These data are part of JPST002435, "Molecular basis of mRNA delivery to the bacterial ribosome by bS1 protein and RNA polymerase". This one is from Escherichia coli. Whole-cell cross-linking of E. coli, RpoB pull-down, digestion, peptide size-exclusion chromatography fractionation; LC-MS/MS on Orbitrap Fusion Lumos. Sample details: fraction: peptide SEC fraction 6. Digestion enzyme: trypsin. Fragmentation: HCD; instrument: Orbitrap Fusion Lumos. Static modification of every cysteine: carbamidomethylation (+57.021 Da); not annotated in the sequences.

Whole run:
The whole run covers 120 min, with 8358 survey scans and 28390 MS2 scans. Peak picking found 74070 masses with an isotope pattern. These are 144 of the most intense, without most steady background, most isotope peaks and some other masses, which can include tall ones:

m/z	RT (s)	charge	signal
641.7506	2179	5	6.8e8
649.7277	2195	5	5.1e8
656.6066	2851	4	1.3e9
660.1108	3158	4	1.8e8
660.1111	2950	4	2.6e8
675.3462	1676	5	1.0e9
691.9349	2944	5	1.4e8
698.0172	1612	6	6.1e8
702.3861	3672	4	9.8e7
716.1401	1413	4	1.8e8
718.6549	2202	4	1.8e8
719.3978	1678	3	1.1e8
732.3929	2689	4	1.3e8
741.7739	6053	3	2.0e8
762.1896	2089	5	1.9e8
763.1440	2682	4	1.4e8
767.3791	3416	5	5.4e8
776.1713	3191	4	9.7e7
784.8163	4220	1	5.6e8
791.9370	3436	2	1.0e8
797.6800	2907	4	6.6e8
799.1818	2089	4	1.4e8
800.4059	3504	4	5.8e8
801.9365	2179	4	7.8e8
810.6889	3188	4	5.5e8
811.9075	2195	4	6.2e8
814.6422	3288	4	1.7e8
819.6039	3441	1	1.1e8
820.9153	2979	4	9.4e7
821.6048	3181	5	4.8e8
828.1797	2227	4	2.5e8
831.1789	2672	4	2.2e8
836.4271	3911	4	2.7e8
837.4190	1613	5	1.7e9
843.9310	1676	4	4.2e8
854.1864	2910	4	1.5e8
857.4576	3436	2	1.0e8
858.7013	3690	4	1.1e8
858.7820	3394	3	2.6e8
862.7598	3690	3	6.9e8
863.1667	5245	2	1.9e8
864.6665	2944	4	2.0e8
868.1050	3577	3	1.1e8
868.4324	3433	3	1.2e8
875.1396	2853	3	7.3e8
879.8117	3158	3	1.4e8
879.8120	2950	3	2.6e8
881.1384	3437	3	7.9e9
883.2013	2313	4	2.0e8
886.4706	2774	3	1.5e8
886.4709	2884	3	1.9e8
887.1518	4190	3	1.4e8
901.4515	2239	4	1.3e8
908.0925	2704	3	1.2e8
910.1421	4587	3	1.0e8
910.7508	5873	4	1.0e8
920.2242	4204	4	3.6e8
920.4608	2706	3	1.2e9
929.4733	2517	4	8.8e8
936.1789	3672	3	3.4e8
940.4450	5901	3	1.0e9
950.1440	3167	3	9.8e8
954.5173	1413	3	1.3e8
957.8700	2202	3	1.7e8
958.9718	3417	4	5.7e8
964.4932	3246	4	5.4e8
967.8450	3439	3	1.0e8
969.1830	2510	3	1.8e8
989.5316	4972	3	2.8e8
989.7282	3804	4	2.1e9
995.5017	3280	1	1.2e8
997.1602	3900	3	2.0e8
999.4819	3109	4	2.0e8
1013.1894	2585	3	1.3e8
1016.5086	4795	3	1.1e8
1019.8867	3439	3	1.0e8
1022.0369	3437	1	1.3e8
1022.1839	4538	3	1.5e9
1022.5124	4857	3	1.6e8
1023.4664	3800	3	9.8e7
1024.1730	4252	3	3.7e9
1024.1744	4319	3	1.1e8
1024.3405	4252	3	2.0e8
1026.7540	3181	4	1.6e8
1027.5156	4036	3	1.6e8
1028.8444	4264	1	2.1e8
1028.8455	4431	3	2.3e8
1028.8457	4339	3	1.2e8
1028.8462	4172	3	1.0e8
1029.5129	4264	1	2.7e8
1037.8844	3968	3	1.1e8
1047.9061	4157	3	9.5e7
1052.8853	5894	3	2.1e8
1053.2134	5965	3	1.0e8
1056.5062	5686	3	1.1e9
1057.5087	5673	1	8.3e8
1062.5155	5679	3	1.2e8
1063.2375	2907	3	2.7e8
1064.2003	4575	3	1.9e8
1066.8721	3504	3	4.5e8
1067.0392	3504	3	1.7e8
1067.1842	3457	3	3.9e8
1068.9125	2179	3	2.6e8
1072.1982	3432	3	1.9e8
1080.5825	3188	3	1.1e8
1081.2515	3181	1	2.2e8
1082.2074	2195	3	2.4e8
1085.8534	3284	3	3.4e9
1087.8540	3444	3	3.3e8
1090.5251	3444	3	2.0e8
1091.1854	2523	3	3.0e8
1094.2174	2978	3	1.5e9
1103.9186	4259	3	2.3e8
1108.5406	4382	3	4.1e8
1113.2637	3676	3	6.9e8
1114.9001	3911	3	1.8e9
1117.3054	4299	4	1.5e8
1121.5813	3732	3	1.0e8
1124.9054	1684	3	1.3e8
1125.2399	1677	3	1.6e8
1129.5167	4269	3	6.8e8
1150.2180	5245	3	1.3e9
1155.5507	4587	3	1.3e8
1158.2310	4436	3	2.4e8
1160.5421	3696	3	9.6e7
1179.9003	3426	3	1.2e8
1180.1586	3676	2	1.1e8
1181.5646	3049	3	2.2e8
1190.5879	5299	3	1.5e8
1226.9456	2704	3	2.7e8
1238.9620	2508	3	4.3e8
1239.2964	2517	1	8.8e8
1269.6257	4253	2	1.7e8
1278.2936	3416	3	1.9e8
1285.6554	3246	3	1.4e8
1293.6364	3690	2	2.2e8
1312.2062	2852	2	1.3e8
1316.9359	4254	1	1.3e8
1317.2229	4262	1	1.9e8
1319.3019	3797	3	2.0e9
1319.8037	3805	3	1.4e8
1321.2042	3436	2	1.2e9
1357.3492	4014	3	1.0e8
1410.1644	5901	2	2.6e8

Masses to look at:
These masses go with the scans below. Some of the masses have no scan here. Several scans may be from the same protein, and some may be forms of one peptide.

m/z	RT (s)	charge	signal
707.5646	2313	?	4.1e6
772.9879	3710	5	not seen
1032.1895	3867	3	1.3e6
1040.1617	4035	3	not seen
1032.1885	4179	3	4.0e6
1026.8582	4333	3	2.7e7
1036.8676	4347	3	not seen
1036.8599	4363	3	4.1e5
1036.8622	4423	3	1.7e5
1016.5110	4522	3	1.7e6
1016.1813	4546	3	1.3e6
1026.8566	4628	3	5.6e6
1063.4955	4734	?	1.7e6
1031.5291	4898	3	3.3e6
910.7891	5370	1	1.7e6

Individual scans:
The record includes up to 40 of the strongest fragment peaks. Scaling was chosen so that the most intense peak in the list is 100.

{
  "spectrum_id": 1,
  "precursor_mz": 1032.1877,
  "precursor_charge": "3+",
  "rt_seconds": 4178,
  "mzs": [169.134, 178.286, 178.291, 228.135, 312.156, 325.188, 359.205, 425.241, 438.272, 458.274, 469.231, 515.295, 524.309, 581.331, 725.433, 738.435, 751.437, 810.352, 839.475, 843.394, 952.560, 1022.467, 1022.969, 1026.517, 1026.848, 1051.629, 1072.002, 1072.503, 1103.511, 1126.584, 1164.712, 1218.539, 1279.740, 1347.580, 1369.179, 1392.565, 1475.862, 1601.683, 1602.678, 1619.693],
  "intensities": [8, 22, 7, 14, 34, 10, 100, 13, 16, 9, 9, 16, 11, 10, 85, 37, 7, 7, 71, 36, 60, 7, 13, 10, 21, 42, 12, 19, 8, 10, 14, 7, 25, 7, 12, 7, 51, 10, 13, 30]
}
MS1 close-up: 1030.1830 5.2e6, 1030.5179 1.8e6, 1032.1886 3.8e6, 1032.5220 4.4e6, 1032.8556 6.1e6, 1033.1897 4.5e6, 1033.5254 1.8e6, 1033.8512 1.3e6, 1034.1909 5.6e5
Fragment annotation: {"y3": 359.205, "y4": 458.274, "y5": 515.295, "y7": 725.433, "y8": 839.475, "y9": 952.560, "y10": 1051.629, "y11": 1164.712, "y12": 1279.740, "y14": 1475.862, "y14++": 738.435, "y21++": 1126.584, "b2": 228.135, "b3": 325.188, "b4": 438.272, "b5": 581.331, "b7": 843.394, "b9": 1103.511, "b10": 1218.539, "b11": 1347.580, "b14": 1619.693, "b14-H2O": 1601.683, "b14-NH3": 1602.678, "p-NH3+++": 1026.517, "int PVD": 312.156, "int PVDI": 425.241, "int PIE[Methyl]D": 469.231, "int PVDIV": 524.309, "p-NH3+++ isotope": 1026.848}
Candidate: INPIE[Methyl]DM[Oxidation]PYDENGTPVDIVLNPLGVPSR (prob. 0.85) / INPIED[Methyl]M[Oxidation]PYDENGTPVDIVLNPLGVPSR (prob. 0.05)
The site of the modification is ambiguous.
Protein: DNA-directed RNA polymerase subunit beta (rpoB, P0A8V4)

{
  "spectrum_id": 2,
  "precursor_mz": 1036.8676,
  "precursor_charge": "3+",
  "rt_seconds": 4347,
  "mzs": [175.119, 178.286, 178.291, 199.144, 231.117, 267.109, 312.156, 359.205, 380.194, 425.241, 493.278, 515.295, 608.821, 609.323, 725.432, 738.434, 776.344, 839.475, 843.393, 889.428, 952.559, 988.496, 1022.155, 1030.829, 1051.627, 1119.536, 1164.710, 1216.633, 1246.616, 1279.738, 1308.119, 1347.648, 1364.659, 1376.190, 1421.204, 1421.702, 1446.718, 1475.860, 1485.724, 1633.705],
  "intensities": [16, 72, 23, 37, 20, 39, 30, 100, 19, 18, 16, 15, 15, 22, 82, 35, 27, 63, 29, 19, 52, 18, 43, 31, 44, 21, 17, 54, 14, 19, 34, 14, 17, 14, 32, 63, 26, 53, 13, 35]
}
Fragment annotation: nothing assigned
Candidate: none found

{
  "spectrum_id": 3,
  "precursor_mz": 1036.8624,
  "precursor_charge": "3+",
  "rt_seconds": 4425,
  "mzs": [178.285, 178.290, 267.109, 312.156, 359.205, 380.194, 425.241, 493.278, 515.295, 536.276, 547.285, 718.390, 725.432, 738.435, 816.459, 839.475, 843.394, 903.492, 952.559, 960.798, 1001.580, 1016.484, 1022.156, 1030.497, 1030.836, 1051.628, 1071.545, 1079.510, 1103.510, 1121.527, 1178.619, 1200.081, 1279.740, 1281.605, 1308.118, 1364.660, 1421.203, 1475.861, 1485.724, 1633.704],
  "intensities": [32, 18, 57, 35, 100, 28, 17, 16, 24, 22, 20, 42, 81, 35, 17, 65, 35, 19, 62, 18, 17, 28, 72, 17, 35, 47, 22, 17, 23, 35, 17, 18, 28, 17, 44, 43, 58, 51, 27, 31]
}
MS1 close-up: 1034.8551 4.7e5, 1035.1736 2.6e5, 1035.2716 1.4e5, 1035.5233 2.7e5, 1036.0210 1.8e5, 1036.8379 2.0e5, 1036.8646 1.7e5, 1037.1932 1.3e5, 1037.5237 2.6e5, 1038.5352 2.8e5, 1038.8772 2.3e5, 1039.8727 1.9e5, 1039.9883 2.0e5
Fragment annotation: nothing assigned
Candidate: no reliable match

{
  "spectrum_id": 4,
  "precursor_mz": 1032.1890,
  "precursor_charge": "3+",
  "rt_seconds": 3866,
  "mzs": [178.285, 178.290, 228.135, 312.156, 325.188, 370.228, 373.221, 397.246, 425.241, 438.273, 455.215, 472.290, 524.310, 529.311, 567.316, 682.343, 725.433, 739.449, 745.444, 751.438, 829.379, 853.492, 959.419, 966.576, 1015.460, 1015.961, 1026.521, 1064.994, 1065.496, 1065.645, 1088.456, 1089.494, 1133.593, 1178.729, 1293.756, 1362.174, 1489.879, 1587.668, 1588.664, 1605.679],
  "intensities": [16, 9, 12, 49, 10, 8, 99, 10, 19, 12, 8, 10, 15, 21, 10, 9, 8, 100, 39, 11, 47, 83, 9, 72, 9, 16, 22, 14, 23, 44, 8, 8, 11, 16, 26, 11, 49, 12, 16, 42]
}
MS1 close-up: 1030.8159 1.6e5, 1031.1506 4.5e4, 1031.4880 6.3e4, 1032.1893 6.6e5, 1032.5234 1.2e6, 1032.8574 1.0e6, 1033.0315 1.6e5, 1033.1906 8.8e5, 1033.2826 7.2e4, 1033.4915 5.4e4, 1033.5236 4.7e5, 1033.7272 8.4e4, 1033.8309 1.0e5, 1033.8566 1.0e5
The same precursor as scan 1, but 5 min earlier. A modification may sit on another residue here, which would move the fragments between the two sites. Recurring here: scan 1's b2, b3 and b4.
Fragment annotation: {"y3": 373.221, "y4": 472.290, "y5": 529.311, "y7": 739.449, "y7++": 370.228, "y8": 853.492, "y9": 966.576, "y10": 1065.645, "y11": 1178.729, "y12": 1293.756, "y14": 1489.879, "y14++": 745.444, "y21++": 1133.593, "b2": 228.135, "b3": 325.188, "b4": 438.273, "b5": 567.316, "b6": 682.343, "b7": 829.379, "b9": 1089.494, "b14": 1605.679, "b14-H2O": 1587.668, "b14-NH3": 1588.664, "p-NH3+++": 1026.521, "int PVD": 312.156, "int PVDI": 425.241, "int PIED": 455.215, "int PVDIV": 524.310}
Candidate: INPIEDM[Oxidation]PYDENGTPVDIVLNPLGVPSR[Methyl] (prob. 0.85) / something unlisted (prob. 0.15)
Protein: DNA-directed RNA polymerase subunit beta (rpoB, P0A8V4)

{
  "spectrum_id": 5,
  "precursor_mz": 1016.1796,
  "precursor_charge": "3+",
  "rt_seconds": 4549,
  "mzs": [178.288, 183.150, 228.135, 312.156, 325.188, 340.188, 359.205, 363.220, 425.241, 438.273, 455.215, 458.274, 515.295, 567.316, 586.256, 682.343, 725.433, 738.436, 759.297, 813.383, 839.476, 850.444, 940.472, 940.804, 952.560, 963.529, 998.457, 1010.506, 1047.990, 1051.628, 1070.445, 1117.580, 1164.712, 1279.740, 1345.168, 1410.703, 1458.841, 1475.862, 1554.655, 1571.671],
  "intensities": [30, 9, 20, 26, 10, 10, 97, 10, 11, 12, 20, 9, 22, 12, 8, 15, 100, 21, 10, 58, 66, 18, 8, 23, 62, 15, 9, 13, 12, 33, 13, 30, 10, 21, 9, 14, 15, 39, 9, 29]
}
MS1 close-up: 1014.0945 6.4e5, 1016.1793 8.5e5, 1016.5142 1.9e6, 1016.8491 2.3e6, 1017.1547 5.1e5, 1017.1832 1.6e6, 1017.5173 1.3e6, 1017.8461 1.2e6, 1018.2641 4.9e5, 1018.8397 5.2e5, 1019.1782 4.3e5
Fragment annotation: {"y3": 359.205, "y4": 458.274, "y5": 515.295, "y7": 725.433, "y7++": 363.220, "y8": 839.476, "y9": 952.560, "y10": 1051.628, "y11": 1164.712, "y12": 1279.740, "y14": 1475.862, "y14++": 738.436, "y21++": 1117.580, "y26+++": 940.472, "b2": 228.135, "b3": 325.188, "b4": 438.273, "b5": 567.316, "b6": 682.343, "b7": 813.383, "b14": 1571.671, "y14-NH3": 1458.841, "b14-NH3": 1554.655, "p-NH3+++": 1010.506, "int PVD": 312.156, "int PIE": 340.188, "int PVDI": 425.241, "int PIED": 455.215, "int PIEDM": 586.256, "y26+++ isotope": 940.804}
Candidate: INPIEDMPYD[Dehydrated]ENGTPVDIVLNPLGVPSR (prob. 0.35) / INPIEDMPYDENGT[Dehydrated]PVDIVLNPLGVPSR (prob. 0.25) / INPIEDMPYDE[Dehydrated]NGTPVDIVLNPLGVPSR (prob. 0.25) / something unlisted (prob. 0.15)
The site of the modification is ambiguous.
Protein: DNA-directed RNA polymerase subunit beta (rpoB, P0A8V4)

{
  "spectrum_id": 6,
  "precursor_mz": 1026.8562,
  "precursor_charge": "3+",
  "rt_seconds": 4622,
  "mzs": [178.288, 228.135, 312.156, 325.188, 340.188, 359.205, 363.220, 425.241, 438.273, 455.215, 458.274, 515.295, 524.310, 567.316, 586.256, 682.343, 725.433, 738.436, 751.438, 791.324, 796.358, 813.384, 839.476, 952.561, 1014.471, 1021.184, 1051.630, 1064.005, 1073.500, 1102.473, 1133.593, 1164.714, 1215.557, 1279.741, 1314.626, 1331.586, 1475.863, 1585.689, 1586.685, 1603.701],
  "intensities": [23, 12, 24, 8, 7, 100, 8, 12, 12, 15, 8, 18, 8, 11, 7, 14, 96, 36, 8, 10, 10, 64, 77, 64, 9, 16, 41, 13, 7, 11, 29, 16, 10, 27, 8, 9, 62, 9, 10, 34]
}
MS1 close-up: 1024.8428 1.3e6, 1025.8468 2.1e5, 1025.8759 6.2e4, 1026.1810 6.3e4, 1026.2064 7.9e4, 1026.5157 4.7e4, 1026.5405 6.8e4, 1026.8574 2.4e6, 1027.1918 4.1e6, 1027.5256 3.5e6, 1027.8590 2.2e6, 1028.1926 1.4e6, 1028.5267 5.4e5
Fragment annotation: nothing assigned
Candidate: unassigned

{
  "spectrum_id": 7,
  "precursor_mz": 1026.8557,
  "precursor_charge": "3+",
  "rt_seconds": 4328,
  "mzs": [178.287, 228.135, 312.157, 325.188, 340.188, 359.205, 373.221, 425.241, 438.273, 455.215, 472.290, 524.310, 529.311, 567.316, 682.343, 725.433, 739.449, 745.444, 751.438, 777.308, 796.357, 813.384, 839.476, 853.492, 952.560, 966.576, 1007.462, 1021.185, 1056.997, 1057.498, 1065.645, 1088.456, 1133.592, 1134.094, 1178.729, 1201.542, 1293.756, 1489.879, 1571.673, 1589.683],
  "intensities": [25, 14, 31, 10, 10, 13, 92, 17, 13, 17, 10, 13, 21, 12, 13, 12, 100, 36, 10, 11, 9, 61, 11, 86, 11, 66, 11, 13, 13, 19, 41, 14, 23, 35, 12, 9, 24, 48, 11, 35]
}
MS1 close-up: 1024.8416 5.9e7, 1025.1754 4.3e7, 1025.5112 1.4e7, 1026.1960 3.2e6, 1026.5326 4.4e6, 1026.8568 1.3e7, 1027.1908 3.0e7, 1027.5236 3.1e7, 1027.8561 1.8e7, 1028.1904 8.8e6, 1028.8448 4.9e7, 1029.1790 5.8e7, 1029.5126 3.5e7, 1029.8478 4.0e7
Against scan 1, this peptide measures about 16.00 Da lighter. Shared peaks include scan 1's b2, b3 and b4.
Fragment annotation: {"y3": 373.221, "y4": 472.290, "y5": 529.311, "y7": 739.449, "y8": 853.492, "y9": 966.576, "y10": 1065.645, "y11": 1178.729, "y12": 1293.756, "y14": 1489.879, "y14++": 745.444, "y21++": 1133.592, "b2": 228.135, "b3": 325.188, "b4": 438.273, "b5": 567.316, "b6": 682.343, "b7": 813.384, "b14": 1589.683, "b7-NH3": 796.357, "b14-H2O": 1571.673, "p-NH3+++": 1021.185, "int PVD": 312.157, "int PIE": 340.188, "int PVDI": 425.241, "int PIED": 455.215, "int PVDIV": 524.310, "y21++ isotope": 1134.094}
Candidate: INPIEDMPYDENGTPVDIVLNPLGVPSR[Methyl] (prob. 0.85) / something unlisted (prob. 0.15)
Protein: DNA-directed RNA polymerase subunit beta (rpoB, P0A8V4)

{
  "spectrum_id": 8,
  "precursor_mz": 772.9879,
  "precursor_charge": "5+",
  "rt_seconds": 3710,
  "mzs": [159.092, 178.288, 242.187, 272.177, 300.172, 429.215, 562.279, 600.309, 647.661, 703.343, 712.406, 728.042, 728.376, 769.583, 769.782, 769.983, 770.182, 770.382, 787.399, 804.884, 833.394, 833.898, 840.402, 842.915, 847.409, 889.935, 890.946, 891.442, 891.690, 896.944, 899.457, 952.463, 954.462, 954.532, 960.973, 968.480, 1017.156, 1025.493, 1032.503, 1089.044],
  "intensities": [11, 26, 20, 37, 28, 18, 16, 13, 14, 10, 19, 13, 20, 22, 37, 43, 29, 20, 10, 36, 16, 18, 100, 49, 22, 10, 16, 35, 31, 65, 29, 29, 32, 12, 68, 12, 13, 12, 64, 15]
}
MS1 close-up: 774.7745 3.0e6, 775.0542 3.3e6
Fragment annotation: {"y5": 703.343, "y12++": 804.884, "y13++": 840.402, "y14++": 896.944, "y15++": 960.973, "y16++": 1032.503, "y17++": 1089.044, "b2": 300.172, "b3": 429.215, "b6": 712.406, "b14++": 842.915, "b15++": 899.457, "y15-NH3++": 952.463, "b15-NH3++": 890.946, "a2": 272.177, "p-NH3^5": 769.583, "int LK": 242.187, "immonium W": 159.092, "p-NH3^5 isotope": 769.782, "p-NH3^5 2nd isotope": 769.983, "p-NH3^5 3rd isotope": 770.182}
Candidate: WLELGLTDEEKQNQLE[Methyl]QLAEQYDELKHE[Methyl]FEK (prob. 0.20) / WLELGLTDEEKQNQLE[Methyl]QLAEQYDELKHEFE[Methyl]K (prob. 0.20) / something unlisted (prob. 0.60)
The site of the modification is ambiguous.
Protein: DNA-directed RNA polymerase subunit beta (rpoB, P0A8V4), if the peptide is right

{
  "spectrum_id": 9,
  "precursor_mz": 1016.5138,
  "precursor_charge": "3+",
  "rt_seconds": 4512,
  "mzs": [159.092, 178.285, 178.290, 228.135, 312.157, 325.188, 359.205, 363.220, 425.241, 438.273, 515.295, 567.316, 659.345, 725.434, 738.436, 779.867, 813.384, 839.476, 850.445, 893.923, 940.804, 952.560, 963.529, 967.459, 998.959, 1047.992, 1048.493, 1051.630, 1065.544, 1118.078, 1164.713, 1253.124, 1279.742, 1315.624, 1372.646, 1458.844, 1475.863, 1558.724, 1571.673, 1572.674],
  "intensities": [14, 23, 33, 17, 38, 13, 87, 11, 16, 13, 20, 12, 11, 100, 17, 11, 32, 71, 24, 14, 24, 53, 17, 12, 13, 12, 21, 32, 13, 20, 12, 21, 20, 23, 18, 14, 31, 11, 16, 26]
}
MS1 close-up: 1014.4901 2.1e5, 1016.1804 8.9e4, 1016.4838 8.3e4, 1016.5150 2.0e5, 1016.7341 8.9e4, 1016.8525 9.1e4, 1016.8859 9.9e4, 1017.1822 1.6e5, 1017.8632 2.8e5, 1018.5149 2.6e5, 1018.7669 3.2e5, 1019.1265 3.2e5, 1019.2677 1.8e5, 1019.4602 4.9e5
Relative to scan 7, the neutral mass is about 31.03 Da lighter. Recurring here: that scan's b2, b3, b4, b5 and b7. Moved by the same mass, divided by the ion's charge: scan 7's y21++ to 1118.078.
Fragment annotation: {"y3": 359.205, "y5": 515.295, "y7": 725.434, "y7++": 363.220, "y8": 839.476, "y9": 952.560, "y10": 1051.630, "y11": 1164.713, "y12": 1279.742, "y14": 1475.863, "y14++": 738.436, "y21++": 1118.078, "y26+++": 940.804, "b2": 228.135, "b3": 325.188, "b4": 438.273, "b5": 567.316, "b7": 813.384, "y14-NH3": 1458.844, "int PVD": 312.157, "int PVDI": 425.241}
Candidate: INPIEDMPYDEN[Ammonia-loss]GTPVDIVLNPLGVPSR (prob. 0.65) / something unlisted (prob. 0.35)
Protein: DNA-directed RNA polymerase subunit beta (rpoB, P0A8V4), if the peptide is right

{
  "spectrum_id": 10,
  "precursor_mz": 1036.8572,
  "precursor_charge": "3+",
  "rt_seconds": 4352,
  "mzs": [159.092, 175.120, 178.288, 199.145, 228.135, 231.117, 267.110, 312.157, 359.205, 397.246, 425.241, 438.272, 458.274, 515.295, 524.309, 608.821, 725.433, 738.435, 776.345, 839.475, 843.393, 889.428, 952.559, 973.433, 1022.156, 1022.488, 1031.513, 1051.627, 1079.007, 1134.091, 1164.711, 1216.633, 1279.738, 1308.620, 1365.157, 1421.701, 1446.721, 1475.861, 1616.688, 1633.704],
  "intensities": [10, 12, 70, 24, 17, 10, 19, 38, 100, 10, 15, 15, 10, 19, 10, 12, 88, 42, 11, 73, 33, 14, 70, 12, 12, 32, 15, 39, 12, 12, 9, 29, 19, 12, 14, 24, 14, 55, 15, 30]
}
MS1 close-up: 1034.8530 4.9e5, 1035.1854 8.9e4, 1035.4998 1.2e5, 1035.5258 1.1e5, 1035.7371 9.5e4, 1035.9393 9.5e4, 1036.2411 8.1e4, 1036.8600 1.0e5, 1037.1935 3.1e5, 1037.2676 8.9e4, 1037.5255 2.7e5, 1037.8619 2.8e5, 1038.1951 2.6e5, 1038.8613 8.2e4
Fragment annotation: {"y1": 175.120, "y3": 359.205, "y4": 458.274, "y5": 515.295, "y7": 725.433, "y8": 839.475, "y9": 952.559, "y10": 1051.627, "y11": 1164.711, "y12": 1279.738, "y14": 1475.861, "y14++": 738.435, "b2": 228.135, "b4": 438.272, "b7": 843.393, "b14": 1633.704, "b14-NH3": 1616.688, "int PVD": 312.157, "int PVDI": 425.241, "int PVDIV": 524.309}
Candidate: INPIE[Methyl]DM[Oxidation]PYDE[Methyl]NGTPVDIVLNPLGVPSR (prob. 0.40) / INPIED[Methyl]M[Oxidation]PYDE[Methyl]NGTPVDIVLNPLGVPSR (prob. 0.20) / INPIE[Methyl]DM[Oxidation]PYD[Methyl]ENGTPVDIVLNPLGVPSR (prob. 0.20) / INPIED[Methyl]M[Oxidation]PYD[Methyl]ENGTPVDIVLNPLGVPSR (prob. 0.10)
The site of the modification is ambiguous.
Protein: DNA-directed RNA polymerase subunit beta (rpoB, P0A8V4)

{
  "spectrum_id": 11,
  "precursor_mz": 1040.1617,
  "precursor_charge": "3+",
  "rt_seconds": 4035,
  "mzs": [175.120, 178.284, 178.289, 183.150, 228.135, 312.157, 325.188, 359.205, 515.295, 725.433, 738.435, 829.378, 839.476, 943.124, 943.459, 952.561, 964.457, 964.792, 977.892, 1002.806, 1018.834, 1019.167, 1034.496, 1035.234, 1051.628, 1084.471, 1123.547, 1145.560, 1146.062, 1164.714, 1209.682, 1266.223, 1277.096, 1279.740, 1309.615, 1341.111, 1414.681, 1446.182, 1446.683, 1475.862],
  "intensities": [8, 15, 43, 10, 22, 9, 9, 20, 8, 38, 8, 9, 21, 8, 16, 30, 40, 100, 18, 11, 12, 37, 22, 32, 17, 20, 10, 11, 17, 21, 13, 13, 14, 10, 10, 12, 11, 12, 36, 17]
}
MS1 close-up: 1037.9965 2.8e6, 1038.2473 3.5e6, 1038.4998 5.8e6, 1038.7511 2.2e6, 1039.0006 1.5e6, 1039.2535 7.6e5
Compared with scan 4, this peptide measures about 23.92 Da heavier. Recurring here: scan 4's b2, b3 and b7. Shifted by that mass, divided by the ion's charge: scan 4's y21++ to 1145.560.
Fragment annotation: {"y1": 175.120, "y3": 359.205, "y5": 515.295, "y7": 725.433, "y8": 839.476, "y9": 952.561, "y10": 1051.628, "y11": 1164.714, "y12": 1279.740, "y14": 1475.862, "y14++": 738.435, "y21++": 1145.560, "y24++": 1341.111, "y26++": 1446.182, "y26+++": 964.457, "b2": 228.135, "b3": 325.188, "b7": 829.378, "p-CH4SO+++": 1018.834, "p-NH3+++": 1034.496, "int PVD": 312.157, "y26+++ isotope": 964.792, "p-CH4SO+++ isotope": 1019.167, "y21++ isotope": 1146.062, "y26++ isotope": 1446.683}
Candidate: INPIEDM[Oxidation]PYDENGTPVDIVLNPLGVPSR with a calcium ion in place of two protons (+37.947 Da) (unlocalised) (prob. 0.90)
Protein: DNA-directed RNA polymerase subunit beta (rpoB, P0A8V4)

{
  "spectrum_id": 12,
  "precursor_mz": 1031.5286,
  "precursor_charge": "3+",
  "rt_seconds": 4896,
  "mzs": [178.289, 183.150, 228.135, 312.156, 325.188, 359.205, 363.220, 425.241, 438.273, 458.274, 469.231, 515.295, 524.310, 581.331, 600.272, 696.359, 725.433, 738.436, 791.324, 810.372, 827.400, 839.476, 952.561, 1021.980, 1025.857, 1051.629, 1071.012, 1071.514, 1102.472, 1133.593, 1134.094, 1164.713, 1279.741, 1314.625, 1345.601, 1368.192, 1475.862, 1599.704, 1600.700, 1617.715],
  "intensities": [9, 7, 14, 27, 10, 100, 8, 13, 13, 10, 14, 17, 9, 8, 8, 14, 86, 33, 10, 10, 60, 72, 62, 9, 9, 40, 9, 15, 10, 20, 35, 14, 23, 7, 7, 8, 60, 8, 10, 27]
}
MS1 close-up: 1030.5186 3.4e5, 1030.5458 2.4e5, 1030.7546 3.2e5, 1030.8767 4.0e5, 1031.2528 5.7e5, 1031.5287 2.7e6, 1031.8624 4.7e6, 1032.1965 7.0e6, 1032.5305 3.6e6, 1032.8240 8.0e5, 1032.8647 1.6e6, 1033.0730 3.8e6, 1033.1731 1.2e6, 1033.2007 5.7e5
Compared with scan 7, this peptide measures about 14.02 Da heavier. Recurring here: that scan's b2, b3, b4 and y21++. Moved by the same mass: scan 7's b5 to 581.331, b6 to 696.359, b7 to 827.400.
Fragment annotation: {"y3": 359.205, "y4": 458.274, "y5": 515.295, "y7": 725.433, "y7++": 363.220, "y8": 839.476, "y9": 952.561, "y10": 1051.629, "y11": 1164.713, "y12": 1279.741, "y14": 1475.862, "y14++": 738.436, "y21++": 1133.593, "b2": 228.135, "b3": 325.188, "b4": 438.273, "b5": 581.331, "b6": 696.359, "b7": 827.400, "b11": 1345.601, "b14": 1617.715, "b7-NH3": 810.372, "b14-H2O": 1599.704, "b14-NH3": 1600.700, "p-NH3+++": 1025.857, "int PVD": 312.156, "int PVDI": 425.241, "int PIE[Methyl]D": 469.231, "int PVDIV": 524.310, "int PIE[Methyl]DM": 600.272, "y21++ isotope": 1134.094}
Candidate: INPIE[Methyl]DMPYDE[Methyl]NGTPVDIVLNPLGVPSR (prob. 0.60) / INPIE[Methyl]DMPYD[Methyl]ENGTPVDIVLNPLGVPSR (prob. 0.25) / something unlisted (prob. 0.15)
The site of the modification is ambiguous.
Protein: DNA-directed RNA polymerase subunit beta (rpoB, P0A8V4)

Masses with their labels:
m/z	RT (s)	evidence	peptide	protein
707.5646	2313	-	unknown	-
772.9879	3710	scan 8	WLELGLTDEEKQNQLE[Methyl]QLAEQYDELKHE[Methyl]FEK (only a guess)	rpoB, if the peptide is right
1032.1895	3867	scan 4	INPIEDM[Oxidation]PYDENGTPVDIVLNPLGVPSR[Methyl]	rpoB
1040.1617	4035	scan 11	INPIEDM[Oxidation]PYDENGTPVDIVLNPLGVPSR, carrying a calcium ion in place of two protons (+37.947 Da) at an undetermined site	rpoB
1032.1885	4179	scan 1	INPIE[Methyl]DM[Oxidation]PYDENGTPVDIVLNPLGVPSR (site uncertain)	rpoB
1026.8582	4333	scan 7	INPIEDMPYDENGTPVDIVLNPLGVPSR[Methyl]	rpoB
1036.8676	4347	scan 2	unknown	-
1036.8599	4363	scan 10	INPIE[Methyl]DM[Oxidation]PYDE[Methyl]NGTPVDIVLNPLGVPSR (site uncertain)	rpoB
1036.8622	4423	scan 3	unknown	-
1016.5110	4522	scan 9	INPIEDMPYDEN[Ammonia-loss]GTPVDIVLNPLGVPSR (uncertain)	rpoB, if the peptide is right
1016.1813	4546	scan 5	INPIEDMPYD[Dehydrated]ENGTPVDIVLNPLGVPSR (site uncertain)	rpoB
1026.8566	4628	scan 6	unknown	-
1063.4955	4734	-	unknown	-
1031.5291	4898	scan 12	INPIE[Methyl]DMPYDE[Methyl]NGTPVDIVLNPLGVPSR (site uncertain)	rpoB
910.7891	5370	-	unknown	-